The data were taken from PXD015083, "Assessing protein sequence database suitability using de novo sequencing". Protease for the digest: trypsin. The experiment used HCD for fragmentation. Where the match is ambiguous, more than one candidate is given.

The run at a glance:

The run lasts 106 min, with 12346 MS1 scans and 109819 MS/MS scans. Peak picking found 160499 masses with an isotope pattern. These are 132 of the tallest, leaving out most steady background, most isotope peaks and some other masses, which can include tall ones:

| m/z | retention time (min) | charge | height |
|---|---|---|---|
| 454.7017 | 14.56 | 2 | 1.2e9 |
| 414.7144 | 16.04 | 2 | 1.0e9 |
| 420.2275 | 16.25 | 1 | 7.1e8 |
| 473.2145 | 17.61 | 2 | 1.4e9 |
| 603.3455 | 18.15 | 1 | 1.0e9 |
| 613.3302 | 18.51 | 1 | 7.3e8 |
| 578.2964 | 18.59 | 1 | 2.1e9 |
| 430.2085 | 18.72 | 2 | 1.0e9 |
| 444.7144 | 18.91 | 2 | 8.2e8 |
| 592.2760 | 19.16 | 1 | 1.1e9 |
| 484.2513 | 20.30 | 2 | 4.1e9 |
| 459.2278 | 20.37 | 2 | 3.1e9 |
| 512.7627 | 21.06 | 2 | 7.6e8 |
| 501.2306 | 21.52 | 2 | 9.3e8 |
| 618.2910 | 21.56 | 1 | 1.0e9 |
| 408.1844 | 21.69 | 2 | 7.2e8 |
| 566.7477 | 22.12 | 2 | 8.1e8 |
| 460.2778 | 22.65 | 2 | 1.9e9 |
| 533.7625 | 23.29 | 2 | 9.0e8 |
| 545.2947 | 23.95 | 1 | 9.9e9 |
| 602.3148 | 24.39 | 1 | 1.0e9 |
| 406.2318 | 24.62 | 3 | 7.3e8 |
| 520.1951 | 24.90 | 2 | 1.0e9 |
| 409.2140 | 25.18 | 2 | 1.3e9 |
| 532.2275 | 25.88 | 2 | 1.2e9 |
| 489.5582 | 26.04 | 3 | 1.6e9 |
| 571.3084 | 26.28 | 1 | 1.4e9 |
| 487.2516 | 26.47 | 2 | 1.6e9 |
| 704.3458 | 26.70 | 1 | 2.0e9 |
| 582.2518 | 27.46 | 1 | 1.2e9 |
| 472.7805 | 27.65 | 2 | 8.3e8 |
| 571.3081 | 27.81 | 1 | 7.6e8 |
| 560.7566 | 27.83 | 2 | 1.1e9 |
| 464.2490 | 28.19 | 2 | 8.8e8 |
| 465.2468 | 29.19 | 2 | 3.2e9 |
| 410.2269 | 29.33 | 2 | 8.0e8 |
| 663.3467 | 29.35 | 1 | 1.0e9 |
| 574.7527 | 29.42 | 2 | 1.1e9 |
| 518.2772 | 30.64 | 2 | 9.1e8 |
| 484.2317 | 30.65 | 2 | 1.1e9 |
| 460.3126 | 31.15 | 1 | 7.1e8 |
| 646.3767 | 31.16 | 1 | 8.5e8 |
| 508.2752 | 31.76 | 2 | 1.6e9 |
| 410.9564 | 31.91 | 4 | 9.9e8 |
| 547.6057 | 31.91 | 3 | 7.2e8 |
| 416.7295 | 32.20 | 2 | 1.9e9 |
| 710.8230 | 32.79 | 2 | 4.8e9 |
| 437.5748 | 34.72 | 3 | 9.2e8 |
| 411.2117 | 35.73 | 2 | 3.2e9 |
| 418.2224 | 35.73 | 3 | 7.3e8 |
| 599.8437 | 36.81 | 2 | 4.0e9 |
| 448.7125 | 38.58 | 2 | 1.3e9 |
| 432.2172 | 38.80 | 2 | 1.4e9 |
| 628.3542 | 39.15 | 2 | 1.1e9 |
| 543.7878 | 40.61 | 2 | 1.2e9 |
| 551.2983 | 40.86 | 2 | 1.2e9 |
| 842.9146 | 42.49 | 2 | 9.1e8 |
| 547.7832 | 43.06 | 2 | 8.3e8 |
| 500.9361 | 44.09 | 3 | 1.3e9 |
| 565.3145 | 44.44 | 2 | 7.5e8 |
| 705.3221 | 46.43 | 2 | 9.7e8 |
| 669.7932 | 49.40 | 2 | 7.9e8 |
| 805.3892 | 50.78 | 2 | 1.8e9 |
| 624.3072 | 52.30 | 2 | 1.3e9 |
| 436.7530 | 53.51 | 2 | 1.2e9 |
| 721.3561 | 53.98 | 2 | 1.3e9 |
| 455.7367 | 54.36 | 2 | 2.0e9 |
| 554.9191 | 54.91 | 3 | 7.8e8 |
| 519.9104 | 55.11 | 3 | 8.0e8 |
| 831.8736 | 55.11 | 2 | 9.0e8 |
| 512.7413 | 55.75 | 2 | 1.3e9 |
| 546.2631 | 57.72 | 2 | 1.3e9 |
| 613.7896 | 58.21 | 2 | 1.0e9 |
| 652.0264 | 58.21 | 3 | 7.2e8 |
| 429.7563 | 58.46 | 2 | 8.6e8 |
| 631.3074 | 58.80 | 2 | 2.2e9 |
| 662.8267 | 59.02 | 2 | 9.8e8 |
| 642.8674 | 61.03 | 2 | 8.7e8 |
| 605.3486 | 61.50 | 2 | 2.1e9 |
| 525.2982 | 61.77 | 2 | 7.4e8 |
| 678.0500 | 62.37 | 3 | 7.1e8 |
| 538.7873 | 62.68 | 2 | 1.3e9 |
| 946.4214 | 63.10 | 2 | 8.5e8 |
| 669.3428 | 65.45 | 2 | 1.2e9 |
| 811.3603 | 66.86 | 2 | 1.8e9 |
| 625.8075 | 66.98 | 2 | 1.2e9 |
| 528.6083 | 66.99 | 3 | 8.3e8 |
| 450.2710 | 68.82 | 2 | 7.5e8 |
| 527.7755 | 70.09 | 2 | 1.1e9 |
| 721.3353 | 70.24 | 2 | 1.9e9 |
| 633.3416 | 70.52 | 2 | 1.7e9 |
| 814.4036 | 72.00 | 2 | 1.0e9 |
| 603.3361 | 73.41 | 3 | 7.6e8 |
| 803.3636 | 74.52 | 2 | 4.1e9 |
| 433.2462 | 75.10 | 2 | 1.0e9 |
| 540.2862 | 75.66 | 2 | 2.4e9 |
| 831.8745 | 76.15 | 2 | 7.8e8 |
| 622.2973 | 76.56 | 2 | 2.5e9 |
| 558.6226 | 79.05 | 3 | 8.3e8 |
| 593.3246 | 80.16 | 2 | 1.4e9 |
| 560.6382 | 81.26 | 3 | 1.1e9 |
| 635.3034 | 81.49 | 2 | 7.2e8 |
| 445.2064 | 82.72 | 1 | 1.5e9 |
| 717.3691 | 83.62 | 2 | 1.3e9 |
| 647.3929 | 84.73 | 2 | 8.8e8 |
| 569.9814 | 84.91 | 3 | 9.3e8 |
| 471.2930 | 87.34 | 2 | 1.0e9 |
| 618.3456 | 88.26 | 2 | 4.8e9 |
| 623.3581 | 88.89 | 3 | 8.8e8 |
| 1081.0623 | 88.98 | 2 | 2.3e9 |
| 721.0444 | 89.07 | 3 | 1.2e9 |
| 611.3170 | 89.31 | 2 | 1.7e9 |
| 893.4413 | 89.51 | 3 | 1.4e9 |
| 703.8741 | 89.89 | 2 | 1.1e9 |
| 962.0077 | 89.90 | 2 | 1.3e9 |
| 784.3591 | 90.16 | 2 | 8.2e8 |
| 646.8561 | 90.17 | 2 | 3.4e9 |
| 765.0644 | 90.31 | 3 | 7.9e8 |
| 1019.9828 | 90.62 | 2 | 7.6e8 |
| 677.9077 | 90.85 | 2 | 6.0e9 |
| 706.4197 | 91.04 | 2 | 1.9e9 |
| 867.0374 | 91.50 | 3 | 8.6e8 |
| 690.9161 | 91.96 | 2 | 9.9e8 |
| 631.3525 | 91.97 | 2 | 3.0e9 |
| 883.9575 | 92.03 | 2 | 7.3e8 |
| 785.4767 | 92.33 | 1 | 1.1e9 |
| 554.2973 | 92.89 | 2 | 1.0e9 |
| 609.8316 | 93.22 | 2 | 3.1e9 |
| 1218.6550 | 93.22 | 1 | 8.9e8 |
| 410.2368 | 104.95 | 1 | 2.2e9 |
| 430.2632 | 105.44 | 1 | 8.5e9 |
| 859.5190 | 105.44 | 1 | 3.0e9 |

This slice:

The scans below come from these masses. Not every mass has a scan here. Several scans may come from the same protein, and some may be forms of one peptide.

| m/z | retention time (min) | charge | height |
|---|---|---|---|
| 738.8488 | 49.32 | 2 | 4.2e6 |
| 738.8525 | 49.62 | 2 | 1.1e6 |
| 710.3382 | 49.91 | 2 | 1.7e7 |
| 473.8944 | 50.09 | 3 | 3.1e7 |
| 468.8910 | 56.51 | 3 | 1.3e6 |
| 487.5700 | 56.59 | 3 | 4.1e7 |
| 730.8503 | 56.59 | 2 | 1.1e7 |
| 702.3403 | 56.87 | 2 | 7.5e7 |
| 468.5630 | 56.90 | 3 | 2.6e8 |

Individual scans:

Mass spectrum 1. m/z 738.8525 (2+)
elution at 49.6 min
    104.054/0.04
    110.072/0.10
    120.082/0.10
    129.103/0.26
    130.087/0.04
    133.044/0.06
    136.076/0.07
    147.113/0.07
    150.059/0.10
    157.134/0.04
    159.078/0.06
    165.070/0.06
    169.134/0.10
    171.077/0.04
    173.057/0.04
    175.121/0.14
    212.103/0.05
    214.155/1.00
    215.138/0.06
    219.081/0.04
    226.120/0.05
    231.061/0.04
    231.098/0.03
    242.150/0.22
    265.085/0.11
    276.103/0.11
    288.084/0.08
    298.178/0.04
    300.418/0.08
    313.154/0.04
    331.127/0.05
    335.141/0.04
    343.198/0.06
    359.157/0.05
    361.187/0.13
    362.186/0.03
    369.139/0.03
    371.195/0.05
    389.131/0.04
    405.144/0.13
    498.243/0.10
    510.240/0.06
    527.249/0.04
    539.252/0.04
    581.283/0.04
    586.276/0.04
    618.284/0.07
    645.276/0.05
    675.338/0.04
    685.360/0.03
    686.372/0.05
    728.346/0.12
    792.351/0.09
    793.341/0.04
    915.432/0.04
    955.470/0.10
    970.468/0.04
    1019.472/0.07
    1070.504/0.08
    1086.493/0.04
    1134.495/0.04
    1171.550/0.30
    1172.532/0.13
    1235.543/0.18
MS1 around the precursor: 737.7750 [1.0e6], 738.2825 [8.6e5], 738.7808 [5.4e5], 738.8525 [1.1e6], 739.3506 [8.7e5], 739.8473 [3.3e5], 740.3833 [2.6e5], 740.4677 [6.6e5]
Ions assigned: 104.054 imm(M), 110.072 imm(H), 120.082 imm(F), 175.121 y1, 214.155 a2, 215.138 int(IT), 242.150 b2, 331.127 int(TDN), 343.198 b3, 361.187 y3, 498.243 y4, 510.240 y8²⁺, 581.283 y5-CH4SO, 586.276 y10-CH4SO²⁺, 618.284 y10²⁺, 645.276 y5, 685.360 b6, 728.346 y6-CH4SO, 792.351 y6, 955.470 y8-CH4SO, 1019.472 y8, 1070.504 y9-CH4SO, 1134.495 y9, 1171.550 y10-CH4SO, 1235.543 y10
Proposed peptide: [+57.0215]-AITDNLFM[+15.9949]HGER
Reliability: 0.70

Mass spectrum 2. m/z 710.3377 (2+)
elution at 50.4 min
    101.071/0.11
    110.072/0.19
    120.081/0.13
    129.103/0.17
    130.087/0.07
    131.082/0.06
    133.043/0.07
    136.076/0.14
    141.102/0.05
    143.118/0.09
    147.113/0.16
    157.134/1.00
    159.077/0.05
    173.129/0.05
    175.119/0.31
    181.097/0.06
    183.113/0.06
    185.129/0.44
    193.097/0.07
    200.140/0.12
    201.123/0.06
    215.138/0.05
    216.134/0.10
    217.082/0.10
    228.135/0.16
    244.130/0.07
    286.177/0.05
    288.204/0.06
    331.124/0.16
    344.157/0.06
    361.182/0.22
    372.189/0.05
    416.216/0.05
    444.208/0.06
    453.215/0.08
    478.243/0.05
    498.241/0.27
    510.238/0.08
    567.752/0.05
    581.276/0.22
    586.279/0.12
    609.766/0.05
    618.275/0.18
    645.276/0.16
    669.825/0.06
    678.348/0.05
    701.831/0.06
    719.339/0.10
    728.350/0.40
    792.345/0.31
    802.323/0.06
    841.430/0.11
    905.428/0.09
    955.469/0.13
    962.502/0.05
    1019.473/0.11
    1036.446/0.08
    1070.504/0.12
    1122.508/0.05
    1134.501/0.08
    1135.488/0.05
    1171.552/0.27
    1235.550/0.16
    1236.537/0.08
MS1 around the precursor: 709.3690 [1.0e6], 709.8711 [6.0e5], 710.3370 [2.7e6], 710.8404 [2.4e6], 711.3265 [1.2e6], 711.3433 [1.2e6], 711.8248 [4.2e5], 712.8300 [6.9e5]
Ions assigned: 110.072 imm(H), 120.081 imm(F), 157.134 a2, 175.119 y1, 185.129 b2, 200.140 int(NL-CO), 215.138 int(IT), 217.082 int(TD), 228.135 int(NL), 286.177 b3, 331.124 int(TDN), 344.157 y3-NH3, 361.182 y3, 444.208 y7-H2O²⁺, 453.215 y7²⁺, 478.243 y8-CH4SO²⁺, 498.241 y4, 510.238 y8²⁺, 567.752 y9²⁺, 581.276 y5-CH4SO, 586.279 y10-CH4SO²⁺, 609.766 y10-NH3²⁺, 618.275 y10²⁺, 645.276 y5, 701.831 prec-NH3²⁺, 728.350 y6-CH4SO, 792.345 y6, 841.430 y7-CH4SO, 905.428 y7, 955.469 y8-CH4SO, 1019.473 y8, 1070.504 y9-CH4SO, 1134.501 y9, 1171.552 y10-CH4SO, 1235.550 y10
Proposed peptide: AITDNLFM[+15.9949]HGER
Reliability: 0.99

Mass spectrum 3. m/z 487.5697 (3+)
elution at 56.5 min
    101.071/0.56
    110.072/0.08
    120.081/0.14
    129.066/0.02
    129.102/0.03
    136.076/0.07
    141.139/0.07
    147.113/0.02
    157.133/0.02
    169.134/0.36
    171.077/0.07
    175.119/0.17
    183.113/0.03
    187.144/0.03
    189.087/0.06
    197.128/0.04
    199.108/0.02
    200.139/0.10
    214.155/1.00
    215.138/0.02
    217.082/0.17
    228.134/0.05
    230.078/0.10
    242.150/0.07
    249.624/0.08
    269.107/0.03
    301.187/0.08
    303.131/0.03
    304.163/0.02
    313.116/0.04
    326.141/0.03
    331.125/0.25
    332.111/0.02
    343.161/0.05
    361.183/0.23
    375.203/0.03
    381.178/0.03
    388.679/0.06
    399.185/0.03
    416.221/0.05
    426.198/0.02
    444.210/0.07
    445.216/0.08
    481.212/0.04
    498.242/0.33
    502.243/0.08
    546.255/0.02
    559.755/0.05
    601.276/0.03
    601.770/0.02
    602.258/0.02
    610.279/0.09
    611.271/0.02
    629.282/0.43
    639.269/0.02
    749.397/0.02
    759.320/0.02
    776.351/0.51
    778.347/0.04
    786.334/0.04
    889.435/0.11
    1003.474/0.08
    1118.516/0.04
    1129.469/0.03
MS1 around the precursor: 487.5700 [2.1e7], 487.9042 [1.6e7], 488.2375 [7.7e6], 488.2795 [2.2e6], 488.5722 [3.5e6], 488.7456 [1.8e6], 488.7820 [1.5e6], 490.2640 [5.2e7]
Compared with scan 2, the neutral mass is about 41.03 Da heavier. Shared peaks include that scan's y1, y3 and y4.
Ions assigned: 101.071 a1, 110.072 imm(H), 120.081 imm(F), 129.066 b1, 175.119 y1, 187.144 int(IT-CO), 189.087 int(TD-CO), 197.128 int(IT-H2O), 200.139 int(NL-CO), 214.155 a2, 215.138 int(IT), 217.082 int(TD), 228.134 int(NL), 230.078 int(DN), 242.150 b2, 249.624 y4²⁺, 269.107 int(MH), 304.163 y2, 313.116 int(TDN-H2O), 331.125 int(TDN), 343.161 int(DNL), 361.183 y3, 375.203 int(NLF), 388.679 y6²⁺, 444.210 int(ITDN), 445.216 y7²⁺, 481.212 y4-NH3, 498.242 y4, 502.243 y8²⁺, 559.755 y9²⁺, 601.276 y10-H2O²⁺, 601.770 y10-NH3²⁺, 610.279 y10²⁺, 611.271 y5-H2O, 629.282 y5, 759.320 y6-NH3, 776.351 y6, 889.435 y7, 1003.474 y8
Proposed peptide: [+57.0215]-AITDNLFMHGER
Reliability: 0.85

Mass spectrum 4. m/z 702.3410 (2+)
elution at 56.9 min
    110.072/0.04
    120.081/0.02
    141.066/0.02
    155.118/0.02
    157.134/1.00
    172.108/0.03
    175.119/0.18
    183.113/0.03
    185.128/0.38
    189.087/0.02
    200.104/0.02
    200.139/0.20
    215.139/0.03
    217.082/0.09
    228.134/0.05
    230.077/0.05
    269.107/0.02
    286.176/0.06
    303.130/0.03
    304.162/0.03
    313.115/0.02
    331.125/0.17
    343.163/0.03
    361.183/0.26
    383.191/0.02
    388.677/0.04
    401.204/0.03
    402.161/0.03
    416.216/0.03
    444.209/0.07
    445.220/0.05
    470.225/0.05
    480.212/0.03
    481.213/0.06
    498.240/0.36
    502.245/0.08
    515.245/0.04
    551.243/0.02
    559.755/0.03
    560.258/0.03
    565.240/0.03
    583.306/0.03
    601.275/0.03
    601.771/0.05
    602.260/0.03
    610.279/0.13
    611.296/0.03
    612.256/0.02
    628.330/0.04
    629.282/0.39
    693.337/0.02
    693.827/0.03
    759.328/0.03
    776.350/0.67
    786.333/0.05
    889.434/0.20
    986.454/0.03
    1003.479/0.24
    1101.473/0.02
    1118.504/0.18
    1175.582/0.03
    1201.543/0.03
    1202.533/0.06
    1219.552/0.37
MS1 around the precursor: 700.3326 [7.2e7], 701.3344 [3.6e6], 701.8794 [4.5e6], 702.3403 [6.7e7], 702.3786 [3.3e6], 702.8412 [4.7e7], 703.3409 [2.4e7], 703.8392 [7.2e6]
Compared with scan 3, the neutral mass is about 57.02 Da lighter. Shared peaks include that scan's y6, y6²⁺, y7, y7²⁺, y8, y8²⁺, y9²⁺ and y10²⁺. Shifted by that mass: that scan's b2 to 185.128.
Ions assigned: 110.072 imm(H), 120.081 imm(F), 157.134 a2, 175.119 y1, 185.128 b2, 189.087 int(TD-CO), 200.139 int(NL-CO), 215.139 int(IT), 217.082 int(TD), 228.134 int(NL), 230.077 int(DN), 269.107 int(MH), 286.176 b3, 304.162 y2, 313.115 int(TDN-H2O), 331.125 int(TDN), 343.163 int(DNL), 361.183 y3, 383.191 b4-H2O, 388.677 y6²⁺, 401.204 b4, 444.209 int(ITDN), 445.220 y7²⁺, 481.213 y4-NH3, 498.240 y4, 502.245 y8²⁺, 515.245 b5, 551.243 y9-NH3²⁺, 559.755 y9²⁺, 560.258 y9²⁺ iso1, 601.275 y10-H2O²⁺, 601.771 y10-NH3²⁺, 610.279 y10²⁺, 612.256 y5-NH3, 628.330 b6, 629.282 y5, 693.337 prec-H2O²⁺, 693.827 prec-NH3²⁺, 759.328 y6-NH3, 776.350 y6, 889.434 y7, 986.454 y8-NH3, 1003.479 y8, 1101.473 y9-NH3, 1118.504 y9, 1201.543 y10-H2O, 1202.533 y10-NH3, 1219.552 y10
Proposed peptide: AITDNLFMHGER
Reliability: 0.99

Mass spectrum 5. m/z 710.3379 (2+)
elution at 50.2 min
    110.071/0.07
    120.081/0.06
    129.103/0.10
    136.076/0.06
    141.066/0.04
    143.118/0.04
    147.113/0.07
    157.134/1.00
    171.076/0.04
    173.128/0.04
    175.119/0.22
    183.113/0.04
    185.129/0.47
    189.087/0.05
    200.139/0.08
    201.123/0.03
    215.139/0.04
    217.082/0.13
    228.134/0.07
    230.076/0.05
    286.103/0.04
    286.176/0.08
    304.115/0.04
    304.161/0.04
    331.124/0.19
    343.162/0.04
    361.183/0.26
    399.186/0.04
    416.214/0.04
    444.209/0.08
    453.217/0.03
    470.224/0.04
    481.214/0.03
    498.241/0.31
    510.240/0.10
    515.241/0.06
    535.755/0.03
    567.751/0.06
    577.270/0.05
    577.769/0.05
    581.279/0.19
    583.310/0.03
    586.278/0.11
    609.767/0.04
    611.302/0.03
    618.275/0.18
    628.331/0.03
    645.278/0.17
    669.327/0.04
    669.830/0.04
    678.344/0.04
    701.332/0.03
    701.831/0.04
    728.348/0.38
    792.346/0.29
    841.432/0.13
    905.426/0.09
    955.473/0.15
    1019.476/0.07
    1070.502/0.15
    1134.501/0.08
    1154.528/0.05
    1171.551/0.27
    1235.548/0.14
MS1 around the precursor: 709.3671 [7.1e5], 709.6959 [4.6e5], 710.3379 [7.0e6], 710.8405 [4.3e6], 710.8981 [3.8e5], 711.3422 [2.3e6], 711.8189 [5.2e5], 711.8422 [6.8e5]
Same precursor as scan 2 and at about the same time. The peaks in common include that scan's y7, y7²⁺, y8, y8²⁺, y9, y9²⁺, y10 and y10²⁺.
Ions assigned: 110.071 imm(H), 120.081 imm(F), 157.134 a2, 175.119 y1, 185.129 b2, 189.087 int(TD-CO), 200.139 int(NL-CO), 215.139 int(IT), 217.082 int(TD), 228.134 int(NL), 230.076 int(DN), 286.176 b3, 304.161 y2, 331.124 int(TDN), 343.162 int(DNL), 361.183 y3, 444.209 y7-H2O²⁺, 453.217 y7²⁺, 481.214 y4-NH3, 498.241 y4, 510.240 y8²⁺, 515.241 b5, 535.755 y9-CH4SO²⁺, 567.751 y9²⁺, 581.279 y5-CH4SO, 586.278 y10-CH4SO²⁺, 609.767 y10-NH3²⁺, 611.302 b6-NH3, 618.275 y10²⁺, 628.331 b6, 645.278 y5, 701.332 prec-H2O²⁺, 701.831 prec-NH3²⁺, 728.348 y6-CH4SO, 792.346 y6, 841.432 y7-CH4SO, 905.426 y7, 955.473 y8-CH4SO, 1019.476 y8, 1070.502 y9-CH4SO, 1134.501 y9, 1171.551 y10-CH4SO, 1235.548 y10
Proposed peptide: AITDNLFM[+15.9949]HGER
Reliability: 0.99

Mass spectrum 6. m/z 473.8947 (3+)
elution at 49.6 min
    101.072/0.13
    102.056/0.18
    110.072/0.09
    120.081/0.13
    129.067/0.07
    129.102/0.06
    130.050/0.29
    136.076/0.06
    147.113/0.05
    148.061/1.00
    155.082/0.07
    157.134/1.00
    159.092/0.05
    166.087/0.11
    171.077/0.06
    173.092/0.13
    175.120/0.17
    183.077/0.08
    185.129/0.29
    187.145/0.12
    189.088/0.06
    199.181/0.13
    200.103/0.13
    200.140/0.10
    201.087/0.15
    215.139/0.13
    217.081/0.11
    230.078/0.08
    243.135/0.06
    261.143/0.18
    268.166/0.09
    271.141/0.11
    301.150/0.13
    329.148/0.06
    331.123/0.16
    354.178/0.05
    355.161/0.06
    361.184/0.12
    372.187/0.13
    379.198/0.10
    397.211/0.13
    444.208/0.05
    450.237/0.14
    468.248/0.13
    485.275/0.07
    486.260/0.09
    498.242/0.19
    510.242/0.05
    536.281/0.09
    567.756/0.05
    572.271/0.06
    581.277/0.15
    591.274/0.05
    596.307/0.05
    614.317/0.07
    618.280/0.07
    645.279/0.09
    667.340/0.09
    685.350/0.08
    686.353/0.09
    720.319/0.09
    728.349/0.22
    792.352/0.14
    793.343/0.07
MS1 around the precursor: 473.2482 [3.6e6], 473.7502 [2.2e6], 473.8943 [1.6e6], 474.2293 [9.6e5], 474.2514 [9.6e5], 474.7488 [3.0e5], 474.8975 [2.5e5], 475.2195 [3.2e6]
The same neutral mass as scan 5, in a different charge state. Shared peaks include that scan's y1, y3, y4, y5, y6, y8²⁺, y9²⁺ and y10²⁺.
Ions assigned: 102.056 imm(E), 110.072 imm(H), 120.081 imm(F), 157.134 a2, 175.120 y1, 185.129 b2, 268.166 b3-H2O, 331.123 int(TDN), 361.184 y3, 444.208 int(ITDN), 498.242 y4, 510.242 y8²⁺, 567.756 y9²⁺, 581.277 y5-CH4SO, 618.280 y10²⁺, 645.279 y5, 728.349 y6-CH4SO, 792.352 y6
Proposed peptide: AITDNLFM[+15.9949]HGER
Reliability: 0.99

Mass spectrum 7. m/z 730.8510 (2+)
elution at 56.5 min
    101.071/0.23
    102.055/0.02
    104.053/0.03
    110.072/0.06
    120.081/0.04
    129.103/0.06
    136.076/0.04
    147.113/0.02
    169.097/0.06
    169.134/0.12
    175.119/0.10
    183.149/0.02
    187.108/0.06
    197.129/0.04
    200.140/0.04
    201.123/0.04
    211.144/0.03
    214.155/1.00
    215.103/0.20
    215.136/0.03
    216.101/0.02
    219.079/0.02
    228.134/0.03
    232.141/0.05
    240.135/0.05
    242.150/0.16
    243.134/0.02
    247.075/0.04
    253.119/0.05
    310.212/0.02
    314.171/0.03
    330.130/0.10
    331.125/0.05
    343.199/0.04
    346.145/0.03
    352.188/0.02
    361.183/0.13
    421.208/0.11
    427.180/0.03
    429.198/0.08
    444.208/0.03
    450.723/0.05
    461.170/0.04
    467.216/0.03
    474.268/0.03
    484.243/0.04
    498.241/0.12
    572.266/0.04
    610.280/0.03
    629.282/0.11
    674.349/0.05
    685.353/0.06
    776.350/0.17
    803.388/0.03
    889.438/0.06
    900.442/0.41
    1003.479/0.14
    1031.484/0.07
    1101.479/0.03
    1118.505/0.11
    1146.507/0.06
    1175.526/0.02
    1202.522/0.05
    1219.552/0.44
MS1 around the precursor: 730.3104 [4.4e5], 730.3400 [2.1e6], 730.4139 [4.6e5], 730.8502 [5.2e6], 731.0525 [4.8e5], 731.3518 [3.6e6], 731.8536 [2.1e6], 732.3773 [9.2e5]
Same neutral mass as scan 3, in a different charge state and at about the same time. Recurring here: scan 3's y1, y3, y4, y5, y6, y7, y8 and y10²⁺.
Ions assigned: 101.071 a1, 102.055 imm(E), 104.053 imm(M), 110.072 imm(H), 120.081 imm(F), 175.119 y1, 200.140 int(NL-CO), 214.155 a2, 228.134 int(NL), 242.150 b2, 331.125 int(TDN), 343.199 b3, 361.183 y3, 444.208 int(ITDN), 498.241 y4, 572.266 b5, 610.280 y10²⁺, 629.282 y5, 685.353 b6, 776.350 y6, 889.438 y7, 1003.479 y8, 1101.479 y9-NH3, 1118.505 y9, 1202.522 y10-NH3, 1219.552 y10
Proposed peptide: [+57.0215]-AITDNLFMHGER
Reliability: 0.60

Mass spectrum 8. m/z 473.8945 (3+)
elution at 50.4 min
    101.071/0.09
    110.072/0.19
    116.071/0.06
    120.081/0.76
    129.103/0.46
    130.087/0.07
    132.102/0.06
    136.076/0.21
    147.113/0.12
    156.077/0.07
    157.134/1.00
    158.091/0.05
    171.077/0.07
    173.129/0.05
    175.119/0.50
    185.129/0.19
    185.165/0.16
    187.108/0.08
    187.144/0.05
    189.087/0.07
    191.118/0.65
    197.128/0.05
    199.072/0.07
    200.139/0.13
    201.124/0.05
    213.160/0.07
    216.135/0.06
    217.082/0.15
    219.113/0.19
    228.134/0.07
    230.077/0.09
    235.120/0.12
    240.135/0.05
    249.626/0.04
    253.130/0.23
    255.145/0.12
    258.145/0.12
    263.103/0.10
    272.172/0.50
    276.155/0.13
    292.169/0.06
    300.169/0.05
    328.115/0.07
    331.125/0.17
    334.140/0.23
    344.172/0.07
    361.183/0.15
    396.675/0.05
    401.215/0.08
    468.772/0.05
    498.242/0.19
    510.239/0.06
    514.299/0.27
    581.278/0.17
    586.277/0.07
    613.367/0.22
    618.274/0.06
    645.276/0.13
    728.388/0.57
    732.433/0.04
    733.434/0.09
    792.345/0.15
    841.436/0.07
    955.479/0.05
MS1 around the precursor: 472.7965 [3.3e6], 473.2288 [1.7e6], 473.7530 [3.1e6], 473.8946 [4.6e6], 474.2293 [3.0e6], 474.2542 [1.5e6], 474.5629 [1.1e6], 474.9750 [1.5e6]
The same neutral mass as scan 5, at another charge and at about the same time. The peaks in common include scan 5's b2, y1, y3, y4, y5, y6, y8²⁺ and y10²⁺.
Ions assigned: 110.072 imm(H), 120.081 imm(F), 157.134 a2, 158.091 y1-NH3, 175.119 y1, 185.129 b2, 249.626 y4²⁺, 331.125 int(TDN), 361.183 y3, 396.675 y6²⁺, 498.242 y4, 510.239 y8²⁺, 581.278 y5-CH4SO, 586.277 y10-CH4SO²⁺, 618.274 y10²⁺, 645.276 y5, 792.345 y6, 841.436 y7-CH4SO, 955.479 y8-CH4SO
Proposed peptide: AITDNLFM[+15.9949]HGER
Reliability: 0.99

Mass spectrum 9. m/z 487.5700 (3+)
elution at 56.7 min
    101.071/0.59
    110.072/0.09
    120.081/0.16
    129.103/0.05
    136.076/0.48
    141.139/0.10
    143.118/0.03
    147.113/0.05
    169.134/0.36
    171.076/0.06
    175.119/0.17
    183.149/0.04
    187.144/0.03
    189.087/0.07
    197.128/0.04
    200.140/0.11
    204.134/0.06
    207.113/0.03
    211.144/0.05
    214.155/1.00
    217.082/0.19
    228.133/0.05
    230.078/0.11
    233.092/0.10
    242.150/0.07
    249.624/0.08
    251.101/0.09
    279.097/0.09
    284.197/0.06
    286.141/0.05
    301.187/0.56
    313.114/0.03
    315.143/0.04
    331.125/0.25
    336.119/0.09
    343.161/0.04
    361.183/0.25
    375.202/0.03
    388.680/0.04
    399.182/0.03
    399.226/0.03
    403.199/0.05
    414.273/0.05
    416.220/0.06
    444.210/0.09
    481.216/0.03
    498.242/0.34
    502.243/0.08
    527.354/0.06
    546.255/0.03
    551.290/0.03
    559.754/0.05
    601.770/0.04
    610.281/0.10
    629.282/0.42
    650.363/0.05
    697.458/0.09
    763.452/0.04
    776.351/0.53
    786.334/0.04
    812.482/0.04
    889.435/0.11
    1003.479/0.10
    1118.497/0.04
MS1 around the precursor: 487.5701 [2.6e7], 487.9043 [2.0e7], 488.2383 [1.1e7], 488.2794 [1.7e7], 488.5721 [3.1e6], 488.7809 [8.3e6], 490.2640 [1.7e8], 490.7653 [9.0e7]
The same precursor as scan 3 and at about the same time. Recurring here: scan 3's y5, y6, y6²⁺, y7, y8, y8²⁺, y9²⁺ and y10²⁺.
Ions assigned: 101.071 a1, 110.072 imm(H), 120.081 imm(F), 175.119 y1, 189.087 int(TD-CO), 200.140 int(NL-CO), 214.155 a2, 217.082 int(TD), 228.133 int(NL), 230.078 int(DN), 242.150 b2, 249.624 y4²⁺, 313.114 int(TDN-H2O), 315.143 y5²⁺, 331.125 int(TDN), 343.161 int(DNL), 361.183 y3, 375.202 int(NLF), 388.680 y6²⁺, 444.210 int(ITDN), 481.216 y4-NH3, 498.242 y4, 502.243 y8²⁺, 559.754 y9²⁺, 601.770 y10-NH3²⁺, 610.281 y10²⁺, 629.282 y5, 776.351 y6, 889.435 y7, 1003.479 y8, 1118.497 y9
Proposed peptide: [+57.0215]-AITDNLFMHGER
Reliability: 0.65

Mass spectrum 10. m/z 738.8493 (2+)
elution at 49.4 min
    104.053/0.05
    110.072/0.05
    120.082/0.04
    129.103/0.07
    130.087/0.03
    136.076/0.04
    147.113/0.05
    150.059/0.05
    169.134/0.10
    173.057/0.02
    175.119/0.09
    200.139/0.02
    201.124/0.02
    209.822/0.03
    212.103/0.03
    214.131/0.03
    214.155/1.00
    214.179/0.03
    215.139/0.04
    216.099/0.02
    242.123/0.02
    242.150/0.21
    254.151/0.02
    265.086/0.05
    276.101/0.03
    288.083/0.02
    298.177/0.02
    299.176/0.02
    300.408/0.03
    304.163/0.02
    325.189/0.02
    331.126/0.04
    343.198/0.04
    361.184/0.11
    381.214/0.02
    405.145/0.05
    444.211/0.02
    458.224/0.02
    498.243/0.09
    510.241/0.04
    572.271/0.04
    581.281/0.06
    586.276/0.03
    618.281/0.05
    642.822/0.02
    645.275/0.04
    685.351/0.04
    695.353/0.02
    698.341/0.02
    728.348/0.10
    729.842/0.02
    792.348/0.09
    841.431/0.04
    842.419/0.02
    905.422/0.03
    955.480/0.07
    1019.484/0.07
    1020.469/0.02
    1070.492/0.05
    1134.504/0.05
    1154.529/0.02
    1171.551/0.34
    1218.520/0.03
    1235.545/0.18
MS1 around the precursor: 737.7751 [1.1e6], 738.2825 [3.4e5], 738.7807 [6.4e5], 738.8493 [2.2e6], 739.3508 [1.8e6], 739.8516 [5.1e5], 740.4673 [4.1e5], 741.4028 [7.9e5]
Relative to scan 6, this peptide measures about 57.02 Da heavier. Recurring here: that scan's y1, y3, y4, y5, y6, y8²⁺ and y10²⁺. Moved by the same mass: scan 6's b2 to 242.150.
Ions assigned: 104.053 imm(M), 110.072 imm(H), 120.082 imm(F), 175.119 y1, 214.155 a2, 215.139 int(IT), 242.150 b2, 304.163 y2, 325.189 b3-H2O, 331.126 int(TDN), 343.198 b3, 361.184 y3, 444.211 y7-H2O²⁺, 458.224 b4, 498.243 y4, 510.241 y8²⁺, 572.271 b5, 581.281 y5-CH4SO, 586.276 y10-CH4SO²⁺, 618.281 y10²⁺, 645.275 y5, 685.351 b6, 728.348 y6-CH4SO, 729.842 prec-H2O²⁺, 792.348 y6, 841.431 y7-CH4SO, 905.422 y7, 955.480 y8-CH4SO, 1019.484 y8, 1134.504 y9, 1171.551 y10-CH4SO, 1218.520 y10-NH3, 1235.545 y10
Proposed peptide: [+57.0215]-AITDNLFM[+15.9949]HGER
Reliability: 0.65

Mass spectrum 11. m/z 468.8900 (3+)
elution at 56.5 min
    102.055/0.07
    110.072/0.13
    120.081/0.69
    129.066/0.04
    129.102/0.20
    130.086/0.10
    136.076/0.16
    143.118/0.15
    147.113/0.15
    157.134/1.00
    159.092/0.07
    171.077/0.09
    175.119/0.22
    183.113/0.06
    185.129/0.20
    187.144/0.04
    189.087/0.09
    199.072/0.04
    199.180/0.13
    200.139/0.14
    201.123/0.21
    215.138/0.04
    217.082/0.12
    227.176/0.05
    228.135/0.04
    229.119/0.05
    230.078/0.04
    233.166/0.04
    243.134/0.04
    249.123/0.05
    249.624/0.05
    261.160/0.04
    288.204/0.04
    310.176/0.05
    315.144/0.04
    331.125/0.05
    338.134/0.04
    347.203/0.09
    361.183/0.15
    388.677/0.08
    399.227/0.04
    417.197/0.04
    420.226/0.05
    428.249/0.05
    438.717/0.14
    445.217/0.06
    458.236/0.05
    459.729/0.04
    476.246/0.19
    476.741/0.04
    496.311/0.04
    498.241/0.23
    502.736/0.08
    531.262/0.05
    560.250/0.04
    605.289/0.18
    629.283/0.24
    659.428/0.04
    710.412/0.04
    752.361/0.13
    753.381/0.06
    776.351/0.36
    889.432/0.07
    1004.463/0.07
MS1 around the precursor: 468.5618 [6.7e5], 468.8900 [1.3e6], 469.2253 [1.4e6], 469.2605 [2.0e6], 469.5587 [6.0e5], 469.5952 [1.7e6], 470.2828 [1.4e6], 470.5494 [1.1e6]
Relative to scan 4, this peptide measures about 0.98 Da heavier. Shared peaks include that scan's y1, y3, y4, y5, y6, y6²⁺, y7 and y7²⁺. Shifted by that mass, divided by the ion's charge: that scan's y8 to 1004.463, y8²⁺ to 502.736, y9²⁺ to 560.250.
Ions assigned: 102.055 imm(E), 110.072 imm(H), 120.081 imm(F), 157.134 a2, 175.119 y1, 185.129 b2, 187.144 int(IT-CO), 189.087 int(TD-CO), 199.072 int(TD-H2O), 201.123 int(N[+0.9840]L-CO), 215.138 int(IT), 217.082 int(TD), 229.119 int(N[+0.9840]L), 233.166 int(LF-CO), 249.624 y4²⁺, 261.160 int(LF), 315.144 y5²⁺, 361.183 y3, 388.677 y6²⁺, 445.217 y7²⁺, 498.241 y4, 502.736 y8²⁺, 560.250 y9²⁺, 629.283 y5, 776.351 y6, 889.432 y7, 1004.463 y8
Proposed peptide: AITDN[+0.9840]LFMHGER
Reliability: 0.99

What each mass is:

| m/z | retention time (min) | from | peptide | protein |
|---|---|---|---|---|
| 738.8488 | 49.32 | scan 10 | [+57.0215]-AITDNLFM[+15.9949]HGER (uncertain) | TCN1, if the peptide is right |
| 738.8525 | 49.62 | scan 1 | [+57.0215]-AITDNLFM[+15.9949]HGER (uncertain) | TCN1, if the peptide is right |
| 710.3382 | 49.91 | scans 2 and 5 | AITDNLFM[+15.9949]HGER | TCN1 |
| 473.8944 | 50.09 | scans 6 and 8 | AITDNLFM[+15.9949]HGER | TCN1 |
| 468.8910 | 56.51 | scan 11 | AITDN[+0.9840]LFMHGER | TCN1 |
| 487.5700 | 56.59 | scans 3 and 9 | [+57.0215]-AITDNLFMHGER | TCN1 |
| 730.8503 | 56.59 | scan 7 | [+57.0215]-AITDNLFMHGER (uncertain) | TCN1, if the peptide is right |
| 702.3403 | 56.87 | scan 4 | AITDNLFMHGER | TCN1 |
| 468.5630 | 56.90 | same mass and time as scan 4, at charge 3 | AITDNLFMHGER | TCN1 |